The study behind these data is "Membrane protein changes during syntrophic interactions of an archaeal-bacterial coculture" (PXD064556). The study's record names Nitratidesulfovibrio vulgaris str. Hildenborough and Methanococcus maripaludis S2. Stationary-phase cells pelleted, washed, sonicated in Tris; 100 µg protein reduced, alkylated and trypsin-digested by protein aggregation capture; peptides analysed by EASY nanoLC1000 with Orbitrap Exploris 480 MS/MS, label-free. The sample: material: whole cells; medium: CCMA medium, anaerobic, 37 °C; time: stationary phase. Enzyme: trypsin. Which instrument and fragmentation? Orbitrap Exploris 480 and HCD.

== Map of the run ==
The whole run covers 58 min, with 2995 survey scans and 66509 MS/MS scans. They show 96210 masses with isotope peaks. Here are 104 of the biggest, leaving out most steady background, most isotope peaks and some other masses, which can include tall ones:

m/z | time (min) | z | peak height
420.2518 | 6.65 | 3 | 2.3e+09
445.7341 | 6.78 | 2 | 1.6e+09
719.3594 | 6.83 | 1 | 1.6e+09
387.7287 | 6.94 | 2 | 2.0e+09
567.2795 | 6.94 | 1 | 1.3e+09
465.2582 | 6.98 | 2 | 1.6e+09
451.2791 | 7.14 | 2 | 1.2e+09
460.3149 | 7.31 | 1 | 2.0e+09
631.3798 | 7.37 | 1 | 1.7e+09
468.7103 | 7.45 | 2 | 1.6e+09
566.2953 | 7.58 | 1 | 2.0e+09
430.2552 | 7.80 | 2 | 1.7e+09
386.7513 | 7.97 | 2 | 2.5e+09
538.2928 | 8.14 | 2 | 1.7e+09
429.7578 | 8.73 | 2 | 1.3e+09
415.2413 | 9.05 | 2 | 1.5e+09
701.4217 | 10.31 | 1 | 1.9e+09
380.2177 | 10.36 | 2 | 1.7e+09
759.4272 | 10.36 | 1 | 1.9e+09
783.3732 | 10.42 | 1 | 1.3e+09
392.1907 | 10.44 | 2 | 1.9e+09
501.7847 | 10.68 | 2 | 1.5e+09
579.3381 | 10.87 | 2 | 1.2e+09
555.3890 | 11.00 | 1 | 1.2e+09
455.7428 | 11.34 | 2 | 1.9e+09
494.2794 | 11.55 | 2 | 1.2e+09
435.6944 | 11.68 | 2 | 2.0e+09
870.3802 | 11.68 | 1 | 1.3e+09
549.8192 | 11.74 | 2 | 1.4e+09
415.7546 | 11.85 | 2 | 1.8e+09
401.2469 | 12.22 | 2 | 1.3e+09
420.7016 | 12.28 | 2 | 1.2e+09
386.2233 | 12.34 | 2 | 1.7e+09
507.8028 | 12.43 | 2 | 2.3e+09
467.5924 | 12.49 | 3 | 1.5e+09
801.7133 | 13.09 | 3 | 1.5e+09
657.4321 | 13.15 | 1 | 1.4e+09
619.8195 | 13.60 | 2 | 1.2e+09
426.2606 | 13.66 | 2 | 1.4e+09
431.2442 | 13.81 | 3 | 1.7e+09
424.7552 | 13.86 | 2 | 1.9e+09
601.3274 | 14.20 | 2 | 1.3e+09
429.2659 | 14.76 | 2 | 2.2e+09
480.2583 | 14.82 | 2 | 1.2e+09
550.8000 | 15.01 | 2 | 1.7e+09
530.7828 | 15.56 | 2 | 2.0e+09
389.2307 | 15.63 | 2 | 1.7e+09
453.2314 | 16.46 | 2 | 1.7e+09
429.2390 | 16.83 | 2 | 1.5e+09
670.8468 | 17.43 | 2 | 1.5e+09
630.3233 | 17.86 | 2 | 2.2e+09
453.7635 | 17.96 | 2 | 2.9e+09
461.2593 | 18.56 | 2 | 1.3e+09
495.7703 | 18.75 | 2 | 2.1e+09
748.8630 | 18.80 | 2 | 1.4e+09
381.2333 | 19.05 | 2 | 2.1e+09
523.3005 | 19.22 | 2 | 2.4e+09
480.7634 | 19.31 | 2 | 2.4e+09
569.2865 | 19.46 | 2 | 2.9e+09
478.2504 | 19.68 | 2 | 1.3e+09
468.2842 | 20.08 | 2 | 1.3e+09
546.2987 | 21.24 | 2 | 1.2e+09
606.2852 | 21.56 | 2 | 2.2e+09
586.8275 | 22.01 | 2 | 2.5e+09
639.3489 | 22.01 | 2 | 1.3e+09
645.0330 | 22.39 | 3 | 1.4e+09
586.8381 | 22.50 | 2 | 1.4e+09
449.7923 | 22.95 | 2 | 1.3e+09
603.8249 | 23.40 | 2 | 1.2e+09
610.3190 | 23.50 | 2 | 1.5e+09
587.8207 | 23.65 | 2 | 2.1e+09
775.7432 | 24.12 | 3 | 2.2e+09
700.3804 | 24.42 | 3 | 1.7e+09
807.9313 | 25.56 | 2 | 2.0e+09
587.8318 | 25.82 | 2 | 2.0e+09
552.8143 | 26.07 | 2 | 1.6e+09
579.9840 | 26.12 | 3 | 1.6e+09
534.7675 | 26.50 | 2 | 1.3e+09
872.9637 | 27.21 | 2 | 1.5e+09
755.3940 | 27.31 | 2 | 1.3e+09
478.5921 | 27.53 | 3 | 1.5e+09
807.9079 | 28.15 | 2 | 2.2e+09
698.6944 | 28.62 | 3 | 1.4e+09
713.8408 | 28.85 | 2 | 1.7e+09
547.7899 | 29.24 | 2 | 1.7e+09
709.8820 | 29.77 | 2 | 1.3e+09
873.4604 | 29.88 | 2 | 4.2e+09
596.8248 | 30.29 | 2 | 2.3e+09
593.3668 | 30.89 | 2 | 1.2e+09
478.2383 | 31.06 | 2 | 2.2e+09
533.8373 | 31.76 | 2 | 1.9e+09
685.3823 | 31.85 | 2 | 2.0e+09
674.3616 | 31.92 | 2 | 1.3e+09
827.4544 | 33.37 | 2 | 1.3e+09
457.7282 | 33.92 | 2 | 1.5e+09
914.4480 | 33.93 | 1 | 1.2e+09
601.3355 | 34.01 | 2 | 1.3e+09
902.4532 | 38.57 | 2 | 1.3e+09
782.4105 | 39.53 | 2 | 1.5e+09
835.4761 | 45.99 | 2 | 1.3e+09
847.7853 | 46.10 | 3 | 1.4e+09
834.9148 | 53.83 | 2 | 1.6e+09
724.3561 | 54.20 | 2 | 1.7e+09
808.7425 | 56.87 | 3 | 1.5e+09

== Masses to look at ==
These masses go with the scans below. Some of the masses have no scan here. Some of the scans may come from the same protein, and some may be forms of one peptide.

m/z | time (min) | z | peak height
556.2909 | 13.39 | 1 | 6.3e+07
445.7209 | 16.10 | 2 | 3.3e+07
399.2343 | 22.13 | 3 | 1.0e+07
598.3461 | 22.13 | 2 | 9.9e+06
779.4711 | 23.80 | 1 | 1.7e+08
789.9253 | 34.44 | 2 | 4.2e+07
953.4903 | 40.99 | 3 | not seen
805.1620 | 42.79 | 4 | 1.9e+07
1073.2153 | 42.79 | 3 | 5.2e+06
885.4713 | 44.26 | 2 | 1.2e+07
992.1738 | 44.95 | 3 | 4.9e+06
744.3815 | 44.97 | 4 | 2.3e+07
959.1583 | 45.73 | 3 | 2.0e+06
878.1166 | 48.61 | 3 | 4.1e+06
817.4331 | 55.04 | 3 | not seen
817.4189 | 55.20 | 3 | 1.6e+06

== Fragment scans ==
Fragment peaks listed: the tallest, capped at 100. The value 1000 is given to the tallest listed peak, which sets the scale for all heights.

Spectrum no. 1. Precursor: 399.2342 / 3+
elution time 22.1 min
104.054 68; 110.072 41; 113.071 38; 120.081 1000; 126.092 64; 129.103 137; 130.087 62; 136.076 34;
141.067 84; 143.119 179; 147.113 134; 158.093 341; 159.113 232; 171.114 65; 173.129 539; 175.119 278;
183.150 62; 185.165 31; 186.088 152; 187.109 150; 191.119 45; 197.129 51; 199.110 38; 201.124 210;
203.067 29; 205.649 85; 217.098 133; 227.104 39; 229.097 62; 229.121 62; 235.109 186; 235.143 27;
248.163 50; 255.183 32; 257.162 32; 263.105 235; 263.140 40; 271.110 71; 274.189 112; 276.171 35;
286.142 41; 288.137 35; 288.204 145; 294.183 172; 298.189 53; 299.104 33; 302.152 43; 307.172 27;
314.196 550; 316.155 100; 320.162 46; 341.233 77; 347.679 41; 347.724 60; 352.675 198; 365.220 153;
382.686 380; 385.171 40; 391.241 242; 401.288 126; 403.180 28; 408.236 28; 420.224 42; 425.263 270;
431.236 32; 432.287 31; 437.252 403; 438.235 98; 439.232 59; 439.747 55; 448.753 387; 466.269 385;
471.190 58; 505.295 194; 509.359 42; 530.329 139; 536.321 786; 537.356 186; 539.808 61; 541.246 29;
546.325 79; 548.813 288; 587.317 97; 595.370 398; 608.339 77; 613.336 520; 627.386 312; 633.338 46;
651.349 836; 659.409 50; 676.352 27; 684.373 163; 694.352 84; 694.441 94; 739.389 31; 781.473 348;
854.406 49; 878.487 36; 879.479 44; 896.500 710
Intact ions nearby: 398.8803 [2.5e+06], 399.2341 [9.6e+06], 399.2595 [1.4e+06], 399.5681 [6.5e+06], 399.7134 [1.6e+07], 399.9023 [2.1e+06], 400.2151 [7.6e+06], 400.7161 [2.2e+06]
First choice: VSLDSVK[Acetyl]HIR
Probability: 0.99
Competing matches: none
From: Thiamine pyrophosphate enzyme domain protein TPP-binding protein (Dvul_0046, A0A0H3A4V7, Nitratidesulfovibrio vulgaris)
Matched peaks: 175.119 [y1], 288.204 [y2], 425.263 [y3], 595.370 [y4], 298.189 [y4 2+], 694.441 [y5], 347.724 [y5 2+], 781.473 [y6], 391.241 [y6 2+], 896.500 [y7], 448.753 [y7 2+], 505.295 [y8 2+], 548.813 [y9 2+], 187.109 [b2], 158.093 [y1-NH3], 408.236 [y3-NH3], 878.487 [y7-H2O], 879.479 [y7-NH3], 439.747 [y7-H2O 2+], 539.808 [y9-H2O 2+], 159.113 [a2], 110.072 [imm(H)], 126.092 [imm(K(ac)-NH3)], 143.119 [imm(K(ac))]
Likely interfering peptide: LRAPVLNAITK/3 at m/z 399.26, with 147.113 [y1], 248.163 [y2], 341.233 [b3], 432.287 [y4], 537.356 [b5], 546.325 [y5], 659.409 [y6]

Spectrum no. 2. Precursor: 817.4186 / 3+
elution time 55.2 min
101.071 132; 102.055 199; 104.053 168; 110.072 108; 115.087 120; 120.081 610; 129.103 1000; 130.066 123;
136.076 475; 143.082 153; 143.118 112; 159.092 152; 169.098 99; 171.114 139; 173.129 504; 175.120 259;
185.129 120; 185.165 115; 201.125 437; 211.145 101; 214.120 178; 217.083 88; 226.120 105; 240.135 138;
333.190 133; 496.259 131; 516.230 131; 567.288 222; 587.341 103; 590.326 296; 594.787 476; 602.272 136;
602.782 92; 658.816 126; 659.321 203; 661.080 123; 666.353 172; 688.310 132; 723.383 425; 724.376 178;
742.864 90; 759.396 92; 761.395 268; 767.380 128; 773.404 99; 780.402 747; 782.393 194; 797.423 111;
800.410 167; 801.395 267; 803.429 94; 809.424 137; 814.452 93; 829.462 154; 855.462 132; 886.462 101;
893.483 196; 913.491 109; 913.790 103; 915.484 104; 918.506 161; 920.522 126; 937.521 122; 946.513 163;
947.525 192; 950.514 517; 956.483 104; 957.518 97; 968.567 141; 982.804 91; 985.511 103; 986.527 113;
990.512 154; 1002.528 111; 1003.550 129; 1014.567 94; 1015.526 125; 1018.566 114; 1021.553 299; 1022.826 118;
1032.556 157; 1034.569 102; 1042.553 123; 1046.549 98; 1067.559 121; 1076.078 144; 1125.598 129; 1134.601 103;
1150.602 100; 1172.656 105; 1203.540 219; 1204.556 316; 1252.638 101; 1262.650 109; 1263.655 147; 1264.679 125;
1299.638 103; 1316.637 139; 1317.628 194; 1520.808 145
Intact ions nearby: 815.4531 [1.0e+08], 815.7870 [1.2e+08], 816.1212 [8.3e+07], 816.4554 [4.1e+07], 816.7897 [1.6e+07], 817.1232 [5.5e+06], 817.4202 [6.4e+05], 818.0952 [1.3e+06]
First choice: DTEGLPMKMAEIIAGLGGVAYSAR
Probability: 0.90
Competing matches: none
From: Thiamine pyrophosphate enzyme domain protein TPP-binding protein (Dvul_0046, A0A0H3A4V7, Nitratidesulfovibrio vulgaris)
Matched peaks: 175.120 [y1], 333.190 [y3], 496.259 [y4], 567.288 [y5], 666.353 [y6], 723.383 [y7], 780.402 [y8], 893.483 [y9], 950.514 [y10], 1021.553 [y11], 217.083 [b2], 516.230 [b5], 1203.540 [b11], 602.272 [b11 2+], 1316.637 [b12], 658.816 [b12 2+], 1003.550 [y11-H2O], 214.120 [GGV internal], 102.055 [imm(E)], 104.053 [imm(M)], 136.076 [imm(Y)], 659.321 [b12 2+ isotope]

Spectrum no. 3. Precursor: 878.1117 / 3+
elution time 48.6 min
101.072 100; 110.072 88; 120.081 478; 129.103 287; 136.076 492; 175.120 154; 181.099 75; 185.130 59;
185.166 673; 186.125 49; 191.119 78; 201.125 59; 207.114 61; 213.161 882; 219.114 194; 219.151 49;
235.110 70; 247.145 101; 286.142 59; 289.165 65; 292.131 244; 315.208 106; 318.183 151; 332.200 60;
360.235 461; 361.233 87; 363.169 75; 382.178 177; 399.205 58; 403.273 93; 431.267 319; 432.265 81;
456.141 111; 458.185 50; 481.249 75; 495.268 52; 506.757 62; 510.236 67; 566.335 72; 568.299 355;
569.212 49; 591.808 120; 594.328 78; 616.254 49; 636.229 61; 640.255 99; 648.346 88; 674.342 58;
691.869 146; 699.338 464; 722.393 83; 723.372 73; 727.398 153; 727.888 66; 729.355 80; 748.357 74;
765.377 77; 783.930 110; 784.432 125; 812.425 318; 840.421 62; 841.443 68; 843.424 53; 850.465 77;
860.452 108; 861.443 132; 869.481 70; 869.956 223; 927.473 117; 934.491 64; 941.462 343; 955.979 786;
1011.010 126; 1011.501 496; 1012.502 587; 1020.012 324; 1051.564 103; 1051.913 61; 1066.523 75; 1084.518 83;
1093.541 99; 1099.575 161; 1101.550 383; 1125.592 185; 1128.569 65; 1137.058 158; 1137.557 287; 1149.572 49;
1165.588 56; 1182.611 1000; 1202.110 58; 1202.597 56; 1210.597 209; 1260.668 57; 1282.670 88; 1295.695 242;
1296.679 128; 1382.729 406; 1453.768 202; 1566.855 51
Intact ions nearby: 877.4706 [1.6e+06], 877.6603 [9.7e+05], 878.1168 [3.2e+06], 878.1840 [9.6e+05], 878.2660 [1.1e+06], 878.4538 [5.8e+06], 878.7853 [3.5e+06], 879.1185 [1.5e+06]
First choice: IVFAYQGDGDLASIGLAEIMHAANR
Probability: 0.99
Competing matches: none
From: Thiamine pyrophosphate enzyme domain protein TPP-binding protein (Dvul_0046, A0A0H3A4V7, Nitratidesulfovibrio vulgaris)
Matched peaks: 175.120 [y1], 289.165 [y2], 568.299 [y5], 699.338 [y6], 812.425 [y7], 941.462 [y8], 1012.502 [y9], 506.757 [y9 2+], 1125.592 [y10], 1182.611 [y11], 591.808 [y11 2+], 1295.695 [y12], 648.346 [y12 2+], 1382.729 [y13], 691.869 [y13 2+], 1453.768 [y14], 727.398 [y14 2+], 1566.855 [y15], 783.930 [y15 2+], 841.443 [y16 2+], 869.956 [y17 2+], 927.473 [y18 2+], 955.979 [y19 2+], 1020.012 [y20 2+], 1210.597 [y23 2+], 840.421 [y24 3+], 213.161 [b2], 360.235 [b3], 431.267 [b4], 594.328 [b5], 722.393 [b6], 1101.550 [b21 2+], 1137.058 [b22 2+], 1165.588 [y11-NH3], 861.443 [y17-NH3 2+], 1011.010 [y20-H2O 2+], 1011.501 [y20-NH3 2+], 1128.569 [b22-NH3 2+], 185.166 [a2], 403.273 [a4], 566.335 [a5], 185.130 [LA internal], 191.119 [FA-CO internal], 201.125 [SI internal], 207.114 [AY-CO internal], 219.114 [FA internal], 219.151 [VF-CO internal], 235.110 [AY internal], 247.145 [VF internal], 286.142 [GDL internal], 292.131 [YQ internal], 318.183 [VFA internal], 363.169 [AYQ internal], 382.178 [FAY internal], 481.249 [VFAY internal], 510.236 [FAYQ internal], 101.072 [imm(Q)], 110.072 [imm(H)], 120.081 [imm(F)], 136.076 [imm(Y)], 784.432 [y15 2+ isotope], 1137.557 [b22 2+ isotope]

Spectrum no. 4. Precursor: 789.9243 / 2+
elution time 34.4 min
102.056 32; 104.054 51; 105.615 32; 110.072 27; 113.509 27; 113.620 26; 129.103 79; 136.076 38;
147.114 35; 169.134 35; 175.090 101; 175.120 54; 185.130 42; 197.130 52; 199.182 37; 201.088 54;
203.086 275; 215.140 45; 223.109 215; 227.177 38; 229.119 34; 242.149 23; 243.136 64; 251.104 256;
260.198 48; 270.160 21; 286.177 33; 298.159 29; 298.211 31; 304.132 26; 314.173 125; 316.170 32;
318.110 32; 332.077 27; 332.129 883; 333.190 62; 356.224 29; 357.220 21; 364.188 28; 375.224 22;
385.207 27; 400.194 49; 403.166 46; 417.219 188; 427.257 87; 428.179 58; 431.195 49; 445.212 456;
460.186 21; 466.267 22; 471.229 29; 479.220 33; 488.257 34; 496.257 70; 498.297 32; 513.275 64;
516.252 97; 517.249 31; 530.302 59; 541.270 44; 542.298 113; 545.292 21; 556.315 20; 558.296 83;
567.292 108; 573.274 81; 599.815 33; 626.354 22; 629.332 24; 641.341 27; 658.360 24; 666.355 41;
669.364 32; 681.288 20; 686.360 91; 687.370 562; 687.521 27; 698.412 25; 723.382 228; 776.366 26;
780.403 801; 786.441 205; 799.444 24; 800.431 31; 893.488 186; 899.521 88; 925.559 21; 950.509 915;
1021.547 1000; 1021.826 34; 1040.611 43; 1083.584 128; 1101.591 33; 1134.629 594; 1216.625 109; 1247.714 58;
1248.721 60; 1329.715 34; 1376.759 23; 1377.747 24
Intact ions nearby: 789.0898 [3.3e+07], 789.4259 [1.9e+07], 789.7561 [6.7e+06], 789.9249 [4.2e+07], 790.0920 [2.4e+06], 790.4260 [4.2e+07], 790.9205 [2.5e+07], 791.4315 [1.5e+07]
Against scan 2, the neutral mass is about 871.40 Da lighter. The peaks in common include scan 2's y4, y5, y6, y7, y8, y9, y10 and y11.
First choice: MAEIIAGLGGVAYSAR
Probability: 0.99
Competing matches: none
From: Thiamine pyrophosphate enzyme domain protein TPP-binding protein (Dvul_0046, A0A0H3A4V7, Nitratidesulfovibrio vulgaris)
Matched peaks: 175.120 [y1], 333.190 [y3], 496.257 [y4], 567.292 [y5], 666.355 [y6], 723.382 [y7], 780.403 [y8], 893.488 [y9], 950.509 [y10], 1021.547 [y11], 1134.629 [y12], 1247.714 [y13], 1376.759 [y14], 203.086 [b2], 332.129 [b3], 445.212 [b4], 558.296 [b5], 629.332 [b6], 686.360 [b7], 799.444 [b8], 1083.584 [b12], 175.090 [a2], 304.132 [a3], 417.219 [a4], 530.302 [a5], 658.360 [a7], 185.130 [IA internal], 199.182 [II-CO internal], 201.088 [AE internal], 215.140 [EI-CO internal], 223.109 [YS-CO internal], 227.177 [II internal], 242.149 [IAG internal], 243.136 [EI internal], 251.104 [YS internal], 314.173 [AEI internal], 427.257 [AEII internal], 102.056 [imm(E)], 104.054 [imm(M)], 136.076 [imm(Y)], 1248.721 [y13 isotope]

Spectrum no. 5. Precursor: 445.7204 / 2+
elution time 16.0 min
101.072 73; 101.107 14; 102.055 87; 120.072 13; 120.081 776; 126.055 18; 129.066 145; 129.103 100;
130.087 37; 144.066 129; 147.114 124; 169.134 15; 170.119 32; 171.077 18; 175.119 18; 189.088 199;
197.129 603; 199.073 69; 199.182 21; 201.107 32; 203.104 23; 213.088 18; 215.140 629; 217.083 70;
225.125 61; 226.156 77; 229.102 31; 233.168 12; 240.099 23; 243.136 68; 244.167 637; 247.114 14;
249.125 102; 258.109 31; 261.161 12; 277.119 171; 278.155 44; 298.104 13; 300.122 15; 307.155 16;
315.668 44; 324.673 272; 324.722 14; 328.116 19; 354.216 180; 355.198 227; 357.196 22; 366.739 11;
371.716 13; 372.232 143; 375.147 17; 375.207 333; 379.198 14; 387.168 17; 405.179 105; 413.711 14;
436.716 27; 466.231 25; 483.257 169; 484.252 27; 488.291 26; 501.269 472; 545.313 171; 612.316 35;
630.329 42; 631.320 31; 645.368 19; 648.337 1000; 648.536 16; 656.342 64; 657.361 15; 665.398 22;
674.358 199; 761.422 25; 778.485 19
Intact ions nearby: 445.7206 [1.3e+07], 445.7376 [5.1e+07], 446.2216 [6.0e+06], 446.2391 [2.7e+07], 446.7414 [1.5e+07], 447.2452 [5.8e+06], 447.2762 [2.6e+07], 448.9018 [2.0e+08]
First choice: DTEGLPMK
Probability: 0.99
Competing matches: none
From: Thiamine pyrophosphate enzyme domain protein TPP-binding protein (Dvul_0046, A0A0H3A4V7, Nitratidesulfovibrio vulgaris)
Matched peaks: 147.114 [y1], 278.155 [y2], 375.207 [y3], 488.291 [y4], 545.313 [y5], 674.358 [y6], 217.083 [b2], 129.103 [y1-H2O], 130.087 [y1-NH3], 357.196 [y3-H2O], 656.342 [y6-H2O], 379.198 [y7-H2O 2+], 199.073 [b2-H2O], 328.116 [b3-H2O], 189.088 [a2], 436.716 [parent-H2O 2+], 101.107 [imm(K)], 102.055 [imm(E)]

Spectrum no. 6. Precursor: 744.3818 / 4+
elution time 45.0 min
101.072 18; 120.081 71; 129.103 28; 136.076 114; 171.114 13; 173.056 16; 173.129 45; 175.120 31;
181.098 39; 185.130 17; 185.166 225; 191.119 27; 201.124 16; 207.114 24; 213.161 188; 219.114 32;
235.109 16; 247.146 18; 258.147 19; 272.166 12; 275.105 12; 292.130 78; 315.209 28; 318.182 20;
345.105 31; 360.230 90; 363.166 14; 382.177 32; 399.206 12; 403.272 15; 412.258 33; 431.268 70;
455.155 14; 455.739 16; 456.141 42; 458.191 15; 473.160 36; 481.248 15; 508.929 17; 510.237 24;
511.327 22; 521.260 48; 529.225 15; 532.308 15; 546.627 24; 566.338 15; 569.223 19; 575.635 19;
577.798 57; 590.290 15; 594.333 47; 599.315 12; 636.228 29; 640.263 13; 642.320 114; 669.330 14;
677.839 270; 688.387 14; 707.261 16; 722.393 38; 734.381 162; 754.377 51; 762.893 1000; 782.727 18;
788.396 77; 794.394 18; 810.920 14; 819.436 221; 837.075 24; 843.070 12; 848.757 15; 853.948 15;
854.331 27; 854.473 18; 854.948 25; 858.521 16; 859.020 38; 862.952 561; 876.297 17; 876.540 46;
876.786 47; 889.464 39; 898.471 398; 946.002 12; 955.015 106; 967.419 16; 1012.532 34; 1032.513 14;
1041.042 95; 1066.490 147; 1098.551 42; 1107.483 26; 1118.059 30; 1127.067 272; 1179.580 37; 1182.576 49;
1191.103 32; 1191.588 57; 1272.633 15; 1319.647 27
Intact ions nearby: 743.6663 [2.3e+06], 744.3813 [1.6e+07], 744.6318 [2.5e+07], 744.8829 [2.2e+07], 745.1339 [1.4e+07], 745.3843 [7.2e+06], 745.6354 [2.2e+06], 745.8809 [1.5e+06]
Compared with scan 3, the neutral mass is about 342.18 Da heavier. The peaks in common include that scan's b2, b3, b4, b5, b6 and y1. Shifted by that mass, divided by the ion's charge: scan 3's y9 2+ to 677.839 (y12 2+ here), y11 2+ to 762.893 (y14 2+ here), y12 2+ to 819.436 (y15 2+ here), y13 2+ to 862.952 (y16 2+ here), y14 2+ to 898.471 (y17 2+ here).
First choice: IVFAYQGDGDLASIGLAEIMHAANRGER
Probability: 0.99
Competing matches: none
From: Thiamine pyrophosphate enzyme domain protein TPP-binding protein (Dvul_0046, A0A0H3A4V7, Nitratidesulfovibrio vulgaris)
Matched peaks: 175.120 [y1], 181.098 [y3 2+], 455.739 [y8 2+], 521.260 [y9 2+], 577.798 [y10 2+], 642.320 [y11 2+], 677.839 [y12 2+], 734.381 [y13 2+], 762.893 [y14 2+], 508.929 [y14 3+], 819.436 [y15 2+], 546.627 [y15 3+], 862.952 [y16 2+], 575.635 [y16 3+], 898.471 [y17 2+], 599.315 [y17 3+], 955.015 [y18 2+], 1012.532 [y19 2+], 1041.042 [y20 2+], 1098.551 [y21 2+], 1127.067 [y22 2+], 1191.103 [y23 2+], 794.394 [y23 3+], 1272.633 [y24 2+], 848.757 [y24 3+], 213.161 [b2], 360.230 [b3], 431.268 [b4], 594.333 [b5], 722.393 [b6], 1066.490 [b10], 1179.580 [b11], 669.330 [y12-NH3 2+], 754.377 [y14-NH3 2+], 810.920 [y15-NH3 2+], 853.948 [y16-H2O 2+], 889.464 [y17-H2O 2+], 946.002 [y18-H2O 2+], 1032.513 [y20-NH3 2+], 1118.059 [y22-H2O 2+], 1182.576 [y23-NH3 2+], 1319.647 [b13-H2O], 185.166 [a2], 403.272 [a4], 566.338 [a5], 171.114 [IG internal], 173.056 [GD internal], 173.129 [SI-CO internal], 185.130 [LA internal], 191.119 [FA-CO internal], 201.124 [SI internal], 207.114 [AY-CO internal], 219.114 [FA internal], 235.109 [AY internal], 247.146 [VF internal], 258.147 [SIG internal], 292.130 [YQ internal], 318.182 [VFA internal], 345.105 [GDGD internal], 363.166 [AYQ internal], 382.177 [FAY internal], 481.248 [VFAY internal], 510.237 [FAYQ internal], 101.072 [imm(Q)], 120.081 [imm(F)], 136.076 [imm(Y)]

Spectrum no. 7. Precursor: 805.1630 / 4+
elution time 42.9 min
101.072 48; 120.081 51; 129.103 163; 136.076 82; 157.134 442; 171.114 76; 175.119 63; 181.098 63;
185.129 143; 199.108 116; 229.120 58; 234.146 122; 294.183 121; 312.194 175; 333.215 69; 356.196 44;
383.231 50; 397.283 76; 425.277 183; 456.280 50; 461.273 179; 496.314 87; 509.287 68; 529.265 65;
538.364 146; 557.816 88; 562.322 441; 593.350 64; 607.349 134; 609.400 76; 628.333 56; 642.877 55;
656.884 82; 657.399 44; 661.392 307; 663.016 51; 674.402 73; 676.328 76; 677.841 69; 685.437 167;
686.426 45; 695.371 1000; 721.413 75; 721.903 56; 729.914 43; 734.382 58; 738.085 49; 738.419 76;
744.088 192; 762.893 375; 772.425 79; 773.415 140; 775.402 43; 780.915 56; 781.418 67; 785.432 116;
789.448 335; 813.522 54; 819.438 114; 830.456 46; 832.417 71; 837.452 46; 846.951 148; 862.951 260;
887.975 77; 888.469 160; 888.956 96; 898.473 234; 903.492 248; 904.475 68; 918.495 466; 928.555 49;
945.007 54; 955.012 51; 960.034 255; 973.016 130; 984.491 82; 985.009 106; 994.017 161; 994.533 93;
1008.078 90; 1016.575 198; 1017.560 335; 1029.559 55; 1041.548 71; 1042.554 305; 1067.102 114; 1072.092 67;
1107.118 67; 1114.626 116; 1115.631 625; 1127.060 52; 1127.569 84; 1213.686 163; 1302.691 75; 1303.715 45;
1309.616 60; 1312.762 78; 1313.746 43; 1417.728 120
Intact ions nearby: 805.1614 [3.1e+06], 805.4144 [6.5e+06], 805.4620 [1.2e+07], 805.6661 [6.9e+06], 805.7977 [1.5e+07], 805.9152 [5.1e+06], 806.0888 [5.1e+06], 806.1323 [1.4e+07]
Compared with scan 6, the neutral mass is about 243.12 Da heavier. Shared peaks include scan 6's y12 2+, y13 2+, y14 2+, y15 2+, y16 2+, y17 2+, y18 2+ and y22 2+. Shifted by that mass: that scan's b2 to 456.280 (b4 here), b4 to 674.402 (b6 here), b5 to 837.452 (b7 here), b10 to 1309.616 (b12 here).
First choice: DKIVFAYQGDGDLASIGLAEIMHAANRGER
Probability: 0.90
Competing matches: none
From: Thiamine pyrophosphate enzyme domain protein TPP-binding protein (Dvul_0046, A0A0H3A4V7, Nitratidesulfovibrio vulgaris)
Matched peaks: 175.119 [y1], 181.098 [y3 2+], 773.415 [y7], 677.841 [y12 2+], 734.382 [y13 2+], 762.893 [y14 2+], 819.438 [y15 2+], 862.951 [y16 2+], 898.473 [y17 2+], 955.012 [y18 2+], 1127.060 [y22 2+], 456.280 [b4], 674.402 [b6], 837.452 [b7], 1309.616 [b12], 101.072 [imm(Q)], 120.081 [imm(F)], 136.076 [imm(Y)], 1127.569 [y22 2+ isotope]

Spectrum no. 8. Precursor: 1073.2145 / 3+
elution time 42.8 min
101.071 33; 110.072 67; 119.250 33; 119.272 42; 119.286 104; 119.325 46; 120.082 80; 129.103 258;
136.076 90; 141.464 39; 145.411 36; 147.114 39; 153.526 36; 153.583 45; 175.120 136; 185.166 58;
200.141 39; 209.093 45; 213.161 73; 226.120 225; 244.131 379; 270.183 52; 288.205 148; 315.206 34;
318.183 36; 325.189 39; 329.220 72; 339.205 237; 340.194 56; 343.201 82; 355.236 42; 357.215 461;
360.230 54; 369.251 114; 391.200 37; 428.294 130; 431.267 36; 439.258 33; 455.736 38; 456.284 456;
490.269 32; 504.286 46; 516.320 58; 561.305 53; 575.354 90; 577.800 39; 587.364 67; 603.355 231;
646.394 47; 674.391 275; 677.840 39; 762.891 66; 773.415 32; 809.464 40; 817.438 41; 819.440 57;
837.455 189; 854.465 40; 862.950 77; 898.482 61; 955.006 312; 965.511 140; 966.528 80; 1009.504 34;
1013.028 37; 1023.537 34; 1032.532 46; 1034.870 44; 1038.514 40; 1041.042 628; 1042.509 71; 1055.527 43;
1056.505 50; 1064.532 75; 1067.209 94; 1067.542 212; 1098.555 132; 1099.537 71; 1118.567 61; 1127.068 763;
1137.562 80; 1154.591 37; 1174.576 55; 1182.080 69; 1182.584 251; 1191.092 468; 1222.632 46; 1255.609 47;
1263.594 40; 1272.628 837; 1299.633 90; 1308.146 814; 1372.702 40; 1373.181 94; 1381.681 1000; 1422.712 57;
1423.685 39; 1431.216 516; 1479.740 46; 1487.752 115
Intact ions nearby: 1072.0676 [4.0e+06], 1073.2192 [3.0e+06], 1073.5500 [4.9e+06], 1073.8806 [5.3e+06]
The same neutral mass as scan 7, at another charge and at about the same time. Shared peaks include scan 7's y7, y12 2+, y14 2+, y15 2+, y16 2+, y17 2+, y18 2+ and y22 2+.
First choice: DKIVFAYQGDGDLASIGLAEIMHAANRGER
Probability: 0.99
Competing matches: none
From: Thiamine pyrophosphate enzyme domain protein TPP-binding protein (Dvul_0046, A0A0H3A4V7, Nitratidesulfovibrio vulgaris)
Matched peaks: 175.120 [y1], 773.415 [y7], 455.736 [y8 2+], 1154.591 [y10], 577.800 [y10 2+], 677.840 [y12 2+], 762.891 [y14 2+], 819.440 [y15 2+], 862.950 [y16 2+], 898.482 [y17 2+], 955.006 [y18 2+], 1041.042 [y20 2+], 1098.555 [y21 2+], 1127.068 [y22 2+], 1191.092 [y23 2+], 1272.628 [y24 2+], 1308.146 [y25 2+], 1381.681 [y26 2+], 1431.216 [y27 2+], 1487.752 [y28 2+], 1034.870 [y29 3+], 244.131 [b2], 357.215 [b3], 456.284 [b4], 603.355 [b5], 674.391 [b6], 837.455 [b7], 965.511 [b8], 1137.562 [b10], 1422.712 [b13], 1032.532 [b20 2+], 1118.567 [y22-NH3 2+], 1182.080 [y23-H2O 2+], 1182.584 [y23-NH3 2+], 1299.633 [y25-NH3 2+], 1373.181 [y26-NH3 2+], 226.120 [b2-H2O], 339.205 [b3-H2O], 340.194 [b3-NH3], 439.258 [b4-NH3], 329.220 [a3], 646.394 [a6], 809.464 [a7], 1067.209 [parent-H2O 3+], 1067.542 [parent-NH3 3+], 185.166 [IV-CO internal], 213.161 [IV internal], 318.183 [VFA internal], 355.236 [IGLA internal], 360.230 [IVF internal], 431.267 [IVFA internal], 101.071 [imm(Q)], 110.072 [imm(H)], 120.082 [imm(F)], 136.076 [imm(Y)]

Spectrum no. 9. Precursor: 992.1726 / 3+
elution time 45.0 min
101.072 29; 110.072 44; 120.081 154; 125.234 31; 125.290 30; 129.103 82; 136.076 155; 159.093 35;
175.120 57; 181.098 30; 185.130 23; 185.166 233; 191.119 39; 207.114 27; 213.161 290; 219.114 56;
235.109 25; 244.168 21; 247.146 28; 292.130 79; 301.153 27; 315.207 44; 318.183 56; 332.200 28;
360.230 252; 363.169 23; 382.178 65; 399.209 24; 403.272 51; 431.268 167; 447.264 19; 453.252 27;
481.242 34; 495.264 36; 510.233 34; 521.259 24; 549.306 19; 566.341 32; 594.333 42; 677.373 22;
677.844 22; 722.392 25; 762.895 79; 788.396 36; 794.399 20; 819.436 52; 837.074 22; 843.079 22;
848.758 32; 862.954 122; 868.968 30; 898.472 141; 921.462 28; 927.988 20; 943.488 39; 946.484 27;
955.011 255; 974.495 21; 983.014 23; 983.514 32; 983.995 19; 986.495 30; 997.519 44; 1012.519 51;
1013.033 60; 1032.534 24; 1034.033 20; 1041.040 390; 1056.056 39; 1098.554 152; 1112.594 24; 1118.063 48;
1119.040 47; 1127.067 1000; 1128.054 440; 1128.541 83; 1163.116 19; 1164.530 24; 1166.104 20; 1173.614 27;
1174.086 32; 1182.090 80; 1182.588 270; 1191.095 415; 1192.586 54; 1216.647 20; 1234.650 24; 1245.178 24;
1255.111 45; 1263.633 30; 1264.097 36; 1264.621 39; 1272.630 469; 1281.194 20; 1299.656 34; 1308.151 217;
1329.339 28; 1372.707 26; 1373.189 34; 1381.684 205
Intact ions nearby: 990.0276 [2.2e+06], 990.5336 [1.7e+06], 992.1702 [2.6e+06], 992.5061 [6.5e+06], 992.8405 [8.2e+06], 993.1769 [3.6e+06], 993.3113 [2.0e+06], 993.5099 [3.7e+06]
Same neutral mass as scan 6, in a different charge state and at about the same time. The peaks in common include scan 6's y17 2+, y18 2+, y19 2+, y20 2+, y21 2+, y22 2+, y23 2+ and y24 2+.
First choice: IVFAYQGDGDLASIGLAEIMHAANRGER
Probability: 0.99
Competing matches: none
From: Thiamine pyrophosphate enzyme domain protein TPP-binding protein (Dvul_0046, A0A0H3A4V7, Nitratidesulfovibrio vulgaris)
Matched peaks: 175.120 [y1], 181.098 [y3 2+], 521.259 [y9 2+], 677.844 [y12 2+], 762.895 [y14 2+], 819.436 [y15 2+], 862.954 [y16 2+], 898.472 [y17 2+], 955.011 [y18 2+], 1012.519 [y19 2+], 1041.040 [y20 2+], 1098.554 [y21 2+], 1127.067 [y22 2+], 1191.095 [y23 2+], 1272.630 [y24 2+], 1308.151 [y25 2+], 1381.684 [y26 2+], 921.462 [y26 3+], 213.161 [b2], 360.230 [b3], 431.268 [b4], 594.333 [b5], 722.392 [b6], 1032.534 [y20-NH3 2+], 1118.063 [y22-H2O 2+], 1182.090 [y23-H2O 2+], 1182.588 [y23-NH3 2+], 1263.633 [y24-H2O 2+], 185.166 [a2], 403.272 [a4], 566.341 [a5], 986.495 [parent-NH3 3+], 185.130 [LA internal], 191.119 [FA-CO internal], 207.114 [AY-CO internal], 219.114 [FA internal], 235.109 [AY internal], 247.146 [VF internal], 292.130 [YQ internal], 318.183 [VFA internal], 363.169 [AYQ internal], 382.178 [FAY internal], 101.072 [imm(Q)], 110.072 [imm(H)], 120.081 [imm(F)], 136.076 [imm(Y)]

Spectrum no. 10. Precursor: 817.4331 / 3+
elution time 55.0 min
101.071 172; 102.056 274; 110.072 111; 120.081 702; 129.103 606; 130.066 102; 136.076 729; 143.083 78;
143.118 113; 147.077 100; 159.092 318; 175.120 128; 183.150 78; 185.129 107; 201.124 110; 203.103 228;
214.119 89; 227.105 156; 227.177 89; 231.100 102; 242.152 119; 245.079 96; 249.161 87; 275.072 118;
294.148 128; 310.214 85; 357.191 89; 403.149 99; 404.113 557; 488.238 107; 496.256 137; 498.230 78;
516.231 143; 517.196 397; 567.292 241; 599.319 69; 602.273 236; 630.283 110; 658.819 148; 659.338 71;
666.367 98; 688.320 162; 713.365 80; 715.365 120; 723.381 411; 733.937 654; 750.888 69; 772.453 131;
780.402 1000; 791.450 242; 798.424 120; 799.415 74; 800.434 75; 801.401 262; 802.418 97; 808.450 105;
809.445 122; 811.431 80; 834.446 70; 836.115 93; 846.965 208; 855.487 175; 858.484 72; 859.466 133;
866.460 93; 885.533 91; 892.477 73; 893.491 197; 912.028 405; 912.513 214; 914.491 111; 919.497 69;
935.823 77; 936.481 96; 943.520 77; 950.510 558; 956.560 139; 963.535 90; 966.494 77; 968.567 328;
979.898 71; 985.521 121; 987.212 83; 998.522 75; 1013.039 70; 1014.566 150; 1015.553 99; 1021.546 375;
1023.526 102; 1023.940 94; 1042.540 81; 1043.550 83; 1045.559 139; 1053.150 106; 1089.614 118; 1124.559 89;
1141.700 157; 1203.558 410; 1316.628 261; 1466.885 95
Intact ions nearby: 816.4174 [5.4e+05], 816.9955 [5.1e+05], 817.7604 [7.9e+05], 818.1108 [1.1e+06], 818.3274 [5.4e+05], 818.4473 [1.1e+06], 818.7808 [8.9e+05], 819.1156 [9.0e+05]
Same precursor as scan 2 and at about the same time. Shared peaks include scan 2's y4, y5, y6, y7, y8, y9, y10 and y11.
First choice: DTEGLPMKMAEIIAGLGGVAYSAR
Probability: 0.90
Competing matches: none
From: Thiamine pyrophosphate enzyme domain protein TPP-binding protein (Dvul_0046, A0A0H3A4V7, Nitratidesulfovibrio vulgaris)
Matched peaks: 175.120 [y1], 496.256 [y4], 567.292 [y5], 666.367 [y6], 723.381 [y7], 780.402 [y8], 893.491 [y9], 950.510 [y10], 1021.546 [y11], 919.497 [y18 2+], 403.149 [b4], 516.231 [b5], 1203.558 [b11], 602.273 [b11 2+], 1316.628 [b12], 658.819 [b12 2+], 715.365 [b13 2+], 750.888 [b14 2+], 1015.553 [y20-H2O 2+], 498.230 [b5-H2O], 488.238 [a5], 811.431 [parent-H2O 3+], 214.119 [GGV internal], 242.152 [IAG internal], 688.320 [PMKMAE internal], 102.056 [imm(E)], 136.076 [imm(Y)]

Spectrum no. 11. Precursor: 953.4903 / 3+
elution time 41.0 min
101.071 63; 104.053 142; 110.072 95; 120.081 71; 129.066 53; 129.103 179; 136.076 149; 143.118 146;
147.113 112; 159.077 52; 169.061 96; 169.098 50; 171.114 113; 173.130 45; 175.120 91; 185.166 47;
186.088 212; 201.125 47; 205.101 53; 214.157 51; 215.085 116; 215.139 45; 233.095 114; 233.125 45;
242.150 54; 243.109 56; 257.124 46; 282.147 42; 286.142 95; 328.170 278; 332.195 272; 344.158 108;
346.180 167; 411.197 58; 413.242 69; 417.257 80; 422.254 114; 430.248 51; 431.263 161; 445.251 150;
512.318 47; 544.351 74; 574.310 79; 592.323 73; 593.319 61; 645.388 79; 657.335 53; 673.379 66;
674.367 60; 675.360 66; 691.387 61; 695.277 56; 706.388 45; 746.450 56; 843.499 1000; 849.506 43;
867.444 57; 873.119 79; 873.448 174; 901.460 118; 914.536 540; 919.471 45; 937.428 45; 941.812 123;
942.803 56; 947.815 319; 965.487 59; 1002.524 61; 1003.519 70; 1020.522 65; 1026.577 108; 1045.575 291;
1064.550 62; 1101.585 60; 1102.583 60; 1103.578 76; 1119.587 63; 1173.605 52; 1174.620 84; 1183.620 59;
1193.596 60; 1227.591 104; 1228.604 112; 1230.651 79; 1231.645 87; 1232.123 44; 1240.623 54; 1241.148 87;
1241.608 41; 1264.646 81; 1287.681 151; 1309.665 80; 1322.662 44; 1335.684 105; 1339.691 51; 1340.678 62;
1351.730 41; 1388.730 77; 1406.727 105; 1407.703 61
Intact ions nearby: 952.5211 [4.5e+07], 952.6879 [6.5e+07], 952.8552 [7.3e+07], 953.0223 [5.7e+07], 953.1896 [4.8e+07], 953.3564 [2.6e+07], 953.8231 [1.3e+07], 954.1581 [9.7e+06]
First choice: MTIVFVNNTVYGMTGGQMAPTTLVGQK
Probability: 0.99
Competing matches: none
From: Thiamine pyrophosphate enzyme domain protein TPP-binding protein (Dvul_0046, A0A0H3A4V7, Nitratidesulfovibrio vulgaris)
Matched peaks: 147.113 [y1], 332.195 [y3], 431.263 [y4], 544.351 [y5], 645.388 [y6], 746.450 [y7], 843.499 [y8], 422.254 [y8 2+], 914.536 [y9], 1045.575 [y10], 1230.651 [y12], 1287.681 [y13], 1388.730 [y14], 233.095 [b2], 346.180 [b3], 445.251 [b4], 592.323 [b5], 691.387 [b6], 919.471 [b8], 1020.522 [b9], 1119.587 [b10], 1339.691 [b12], 129.103 [y1-H2O], 413.242 [y8-H2O 2+], 215.085 [b2-H2O], 328.170 [b3-H2O], 574.310 [b5-H2O], 673.379 [b6-H2O], 901.460 [b8-H2O], 1002.524 [b9-H2O], 1101.585 [b10-H2O], 1264.646 [b11-H2O], 1322.662 [b12-NH3], 205.101 [a2], 417.257 [a4], 947.815 [parent-NH3 3+], 159.077 [TG internal], 169.098 [AP internal], 173.130 [TV-CO internal], 186.088 [GQ internal], 201.125 [TV internal], 215.139 [TI internal], 243.109 [GGQ internal], 344.158 [TGGQ internal], 101.071 [imm(Q)], 104.053 [imm(M)], 120.081 [imm(F)], 136.076 [imm(Y)], 1003.519 [b9-H2O isotope], 1102.583 [b10-H2O isotope], 1103.578 [b10-H2O 2nd isotope], 1231.645 [y12 isotope]

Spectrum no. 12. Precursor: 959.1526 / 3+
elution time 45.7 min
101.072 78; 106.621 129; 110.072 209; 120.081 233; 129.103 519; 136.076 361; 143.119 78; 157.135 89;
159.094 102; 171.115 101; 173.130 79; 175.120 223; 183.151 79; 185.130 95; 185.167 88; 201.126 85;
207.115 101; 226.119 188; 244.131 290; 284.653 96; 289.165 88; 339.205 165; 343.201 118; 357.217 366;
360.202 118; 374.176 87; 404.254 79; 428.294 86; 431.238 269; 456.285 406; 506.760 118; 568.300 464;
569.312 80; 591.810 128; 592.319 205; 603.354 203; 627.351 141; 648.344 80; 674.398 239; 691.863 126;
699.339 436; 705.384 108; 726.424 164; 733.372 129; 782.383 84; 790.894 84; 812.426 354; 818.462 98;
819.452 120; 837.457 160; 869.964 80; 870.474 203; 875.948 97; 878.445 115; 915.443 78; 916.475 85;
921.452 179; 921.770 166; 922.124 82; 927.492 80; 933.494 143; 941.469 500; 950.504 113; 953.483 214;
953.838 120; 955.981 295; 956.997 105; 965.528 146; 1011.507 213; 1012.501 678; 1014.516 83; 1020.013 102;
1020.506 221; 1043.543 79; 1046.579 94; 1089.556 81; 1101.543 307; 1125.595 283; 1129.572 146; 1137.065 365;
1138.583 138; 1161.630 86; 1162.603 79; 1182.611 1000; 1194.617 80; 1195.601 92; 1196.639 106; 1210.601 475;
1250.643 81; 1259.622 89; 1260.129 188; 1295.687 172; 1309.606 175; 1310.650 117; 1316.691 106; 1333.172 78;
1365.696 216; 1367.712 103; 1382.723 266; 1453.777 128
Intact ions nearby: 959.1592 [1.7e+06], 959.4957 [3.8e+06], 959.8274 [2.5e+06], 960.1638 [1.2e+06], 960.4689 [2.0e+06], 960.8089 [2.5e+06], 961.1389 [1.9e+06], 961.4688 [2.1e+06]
Relative to scan 3, this peptide measures about 243.12 Da heavier. Shared peaks include scan 3's y12 2+, y13, y13 2+, y14, y17 2+, y19 2+, y20 2+ and y23 2+. Shifted by that mass: scan 3's b2 to 456.285 (b4 here), b3 to 603.354 (b5 here), b4 to 674.398 (b6 here), b5 to 837.457 (b7 here), b6 to 965.528 (b8 here).
First choice: DKIVFAYQGDGDLASIGLAEIMHAANR
Probability: 0.99
Competing matches: none
From: Thiamine pyrophosphate enzyme domain protein TPP-binding protein (Dvul_0046, A0A0H3A4V7, Nitratidesulfovibrio vulgaris)
Matched peaks: 175.120 [y1], 289.165 [y2], 360.202 [y3], 431.238 [y4], 568.300 [y5], 284.653 [y5 2+], 699.339 [y6], 812.426 [y7], 941.469 [y8], 1012.501 [y9], 506.760 [y9 2+], 1125.595 [y10], 1182.611 [y11], 591.810 [y11 2+], 1295.687 [y12], 648.344 [y12 2+], 1382.723 [y13], 691.863 [y13 2+], 1453.777 [y14], 869.964 [y17 2+], 955.981 [y19 2+], 1020.013 [y20 2+], 1101.543 [y21 2+], 1137.065 [y22 2+], 1210.601 [y23 2+], 1260.129 [y24 2+], 1316.691 [y25 2+], 244.131 [b2], 357.217 [b3], 456.285 [b4], 603.354 [b5], 674.398 [b6], 837.457 [b7], 965.528 [b8], 1309.606 [b12], 790.894 [b15 2+], 875.948 [b17 2+], 1365.696 [y13-NH3], 1011.507 [y20-NH3 2+], 226.119 [b2-H2O], 339.205 [b3-H2O], 819.452 [b7-H2O], 782.383 [b15-NH3 2+], 953.483 [parent-NH3 3+], 143.119 [IG-CO internal], 157.135 [LA-CO internal], 171.115 [IG internal], 173.130 [SI-CO internal], 185.130 [LA internal], 201.126 [SI internal], 374.176 [EIM internal], 101.072 [imm(Q)], 110.072 [imm(H)], 120.081 [imm(F)], 136.076 [imm(Y)], 1020.506 [y20 2+ isotope]

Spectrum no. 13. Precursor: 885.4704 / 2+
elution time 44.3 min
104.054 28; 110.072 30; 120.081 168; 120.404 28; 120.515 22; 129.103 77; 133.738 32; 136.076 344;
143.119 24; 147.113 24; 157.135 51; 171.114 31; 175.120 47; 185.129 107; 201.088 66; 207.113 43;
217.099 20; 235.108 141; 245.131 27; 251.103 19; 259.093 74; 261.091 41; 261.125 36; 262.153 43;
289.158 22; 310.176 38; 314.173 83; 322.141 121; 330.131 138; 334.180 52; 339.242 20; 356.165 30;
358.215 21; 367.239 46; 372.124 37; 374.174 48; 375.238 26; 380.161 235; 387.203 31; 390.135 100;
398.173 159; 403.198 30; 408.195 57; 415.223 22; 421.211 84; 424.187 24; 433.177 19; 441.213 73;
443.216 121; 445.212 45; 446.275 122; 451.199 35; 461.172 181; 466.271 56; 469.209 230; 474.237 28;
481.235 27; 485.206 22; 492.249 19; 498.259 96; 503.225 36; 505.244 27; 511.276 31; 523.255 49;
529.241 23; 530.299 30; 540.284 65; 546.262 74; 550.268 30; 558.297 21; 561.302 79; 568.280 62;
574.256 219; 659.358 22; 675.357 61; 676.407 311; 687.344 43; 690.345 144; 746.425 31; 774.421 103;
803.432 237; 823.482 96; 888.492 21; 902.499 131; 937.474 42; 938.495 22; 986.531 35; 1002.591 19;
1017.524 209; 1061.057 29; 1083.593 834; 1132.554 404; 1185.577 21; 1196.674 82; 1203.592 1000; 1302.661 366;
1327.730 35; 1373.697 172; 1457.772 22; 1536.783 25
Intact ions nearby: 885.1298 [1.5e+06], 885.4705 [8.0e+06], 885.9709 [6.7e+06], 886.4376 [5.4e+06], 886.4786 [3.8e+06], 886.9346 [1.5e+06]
First choice: IAEEMIPYFPLGVYK
Probability: 0.99
Competing matches: none
From: Thiamine pyrophosphate enzyme domain protein TPP-binding protein (Dvul_0046, A0A0H3A4V7, Nitratidesulfovibrio vulgaris)
Matched peaks: 147.113 [y1], 310.176 [y2], 466.271 [y4], 676.407 [y6], 823.482 [y7], 986.531 [y8], 1083.593 [y9], 1196.674 [y10], 1327.730 [y11], 185.129 [b2], 314.173 [b3], 443.216 [b4], 574.256 [b5], 687.344 [b6], 129.103 [y1-H2O], 157.135 [a2], 415.223 [a4], 546.262 [a5], 330.131 [AEE internal], 356.165 [EMI-H2O internal], 358.215 [FPL internal], 367.239 [PLGV internal], 372.124 [EEM-H2O internal], 374.174 [EMI internal], 390.135 [EEM internal], 408.195 [PYF internal], 461.172 [AEEM internal], 505.244 [PYFP internal], 530.299 [PLGVY internal], 675.357 [PYFPLG internal], 104.054 [imm(M)], 120.081 [imm(F)], 136.076 [imm(Y)]
Likely interfering peptide: FSYAVADDVLEDALSR/2 at m/z 885.94, with 175.120 [y1], 235.108 [b2], 262.153 [y2], 375.238 [y3], 398.173 [b3], 446.275 [y4], 469.209 [b4], 561.302 [y5], 568.280 [b5], 690.345 [y6], 803.432 [y7], 902.499 [y8], 1017.524 [y9], 1132.554 [y10], 1203.592 [y11], 1302.661 [y12], 1373.697 [y13]

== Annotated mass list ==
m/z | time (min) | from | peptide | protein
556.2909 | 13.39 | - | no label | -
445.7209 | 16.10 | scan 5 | DTEGLPMK | Thiamine pyrophosphate enzyme domain protein TPP-binding protein (A0A0H3A4V7)
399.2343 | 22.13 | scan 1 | VSLDSVK[Acetyl]HIR | Thiamine pyrophosphate enzyme domain protein TPP-binding protein (A0A0H3A4V7)
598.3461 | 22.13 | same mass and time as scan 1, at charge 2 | VSLDSVK[Acetyl]HIR | Thiamine pyrophosphate enzyme domain protein TPP-binding protein (A0A0H3A4V7)
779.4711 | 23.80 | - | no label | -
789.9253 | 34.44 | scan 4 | MAEIIAGLGGVAYSAR | Thiamine pyrophosphate enzyme domain protein TPP-binding protein (A0A0H3A4V7)
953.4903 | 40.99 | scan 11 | MTIVFVNNTVYGMTGGQMAPTTLVGQK | Thiamine pyrophosphate enzyme domain protein TPP-binding protein (A0A0H3A4V7)
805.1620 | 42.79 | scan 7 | DKIVFAYQGDGDLASIGLAEIMHAANRGER | Thiamine pyrophosphate enzyme domain protein TPP-binding protein (A0A0H3A4V7)
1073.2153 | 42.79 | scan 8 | DKIVFAYQGDGDLASIGLAEIMHAANRGER | Thiamine pyrophosphate enzyme domain protein TPP-binding protein (A0A0H3A4V7)
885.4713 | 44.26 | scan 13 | IAEEMIPYFPLGVYK | Thiamine pyrophosphate enzyme domain protein TPP-binding protein (A0A0H3A4V7)
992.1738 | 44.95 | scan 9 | IVFAYQGDGDLASIGLAEIMHAANRGER | Thiamine pyrophosphate enzyme domain protein TPP-binding protein (A0A0H3A4V7)
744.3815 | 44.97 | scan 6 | IVFAYQGDGDLASIGLAEIMHAANRGER | Thiamine pyrophosphate enzyme domain protein TPP-binding protein (A0A0H3A4V7)
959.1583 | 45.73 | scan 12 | DKIVFAYQGDGDLASIGLAEIMHAANR | Thiamine pyrophosphate enzyme domain protein TPP-binding protein (A0A0H3A4V7)
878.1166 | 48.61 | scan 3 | IVFAYQGDGDLASIGLAEIMHAANR | Thiamine pyrophosphate enzyme domain protein TPP-binding protein (A0A0H3A4V7)
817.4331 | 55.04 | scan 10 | DTEGLPMKMAEIIAGLGGVAYSAR | Thiamine pyrophosphate enzyme domain protein TPP-binding protein (A0A0H3A4V7)
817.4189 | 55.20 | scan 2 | DTEGLPMKMAEIIAGLGGVAYSAR | Thiamine pyrophosphate enzyme domain protein TPP-binding protein (A0A0H3A4V7)

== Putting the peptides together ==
- Scans 1, 2, 3, 4, 5, 6, 7, 8, 9, 10, 11, 12 and 13: 10 peptides of Thiamine pyrophosphate enzyme domain protein TPP-binding protein (Dvul_0046, A0A0H3A4V7, Nitratidesulfovibrio vulgaris). These scans cover residues 94-150, 161-194 and 237-251 of its 260 residues.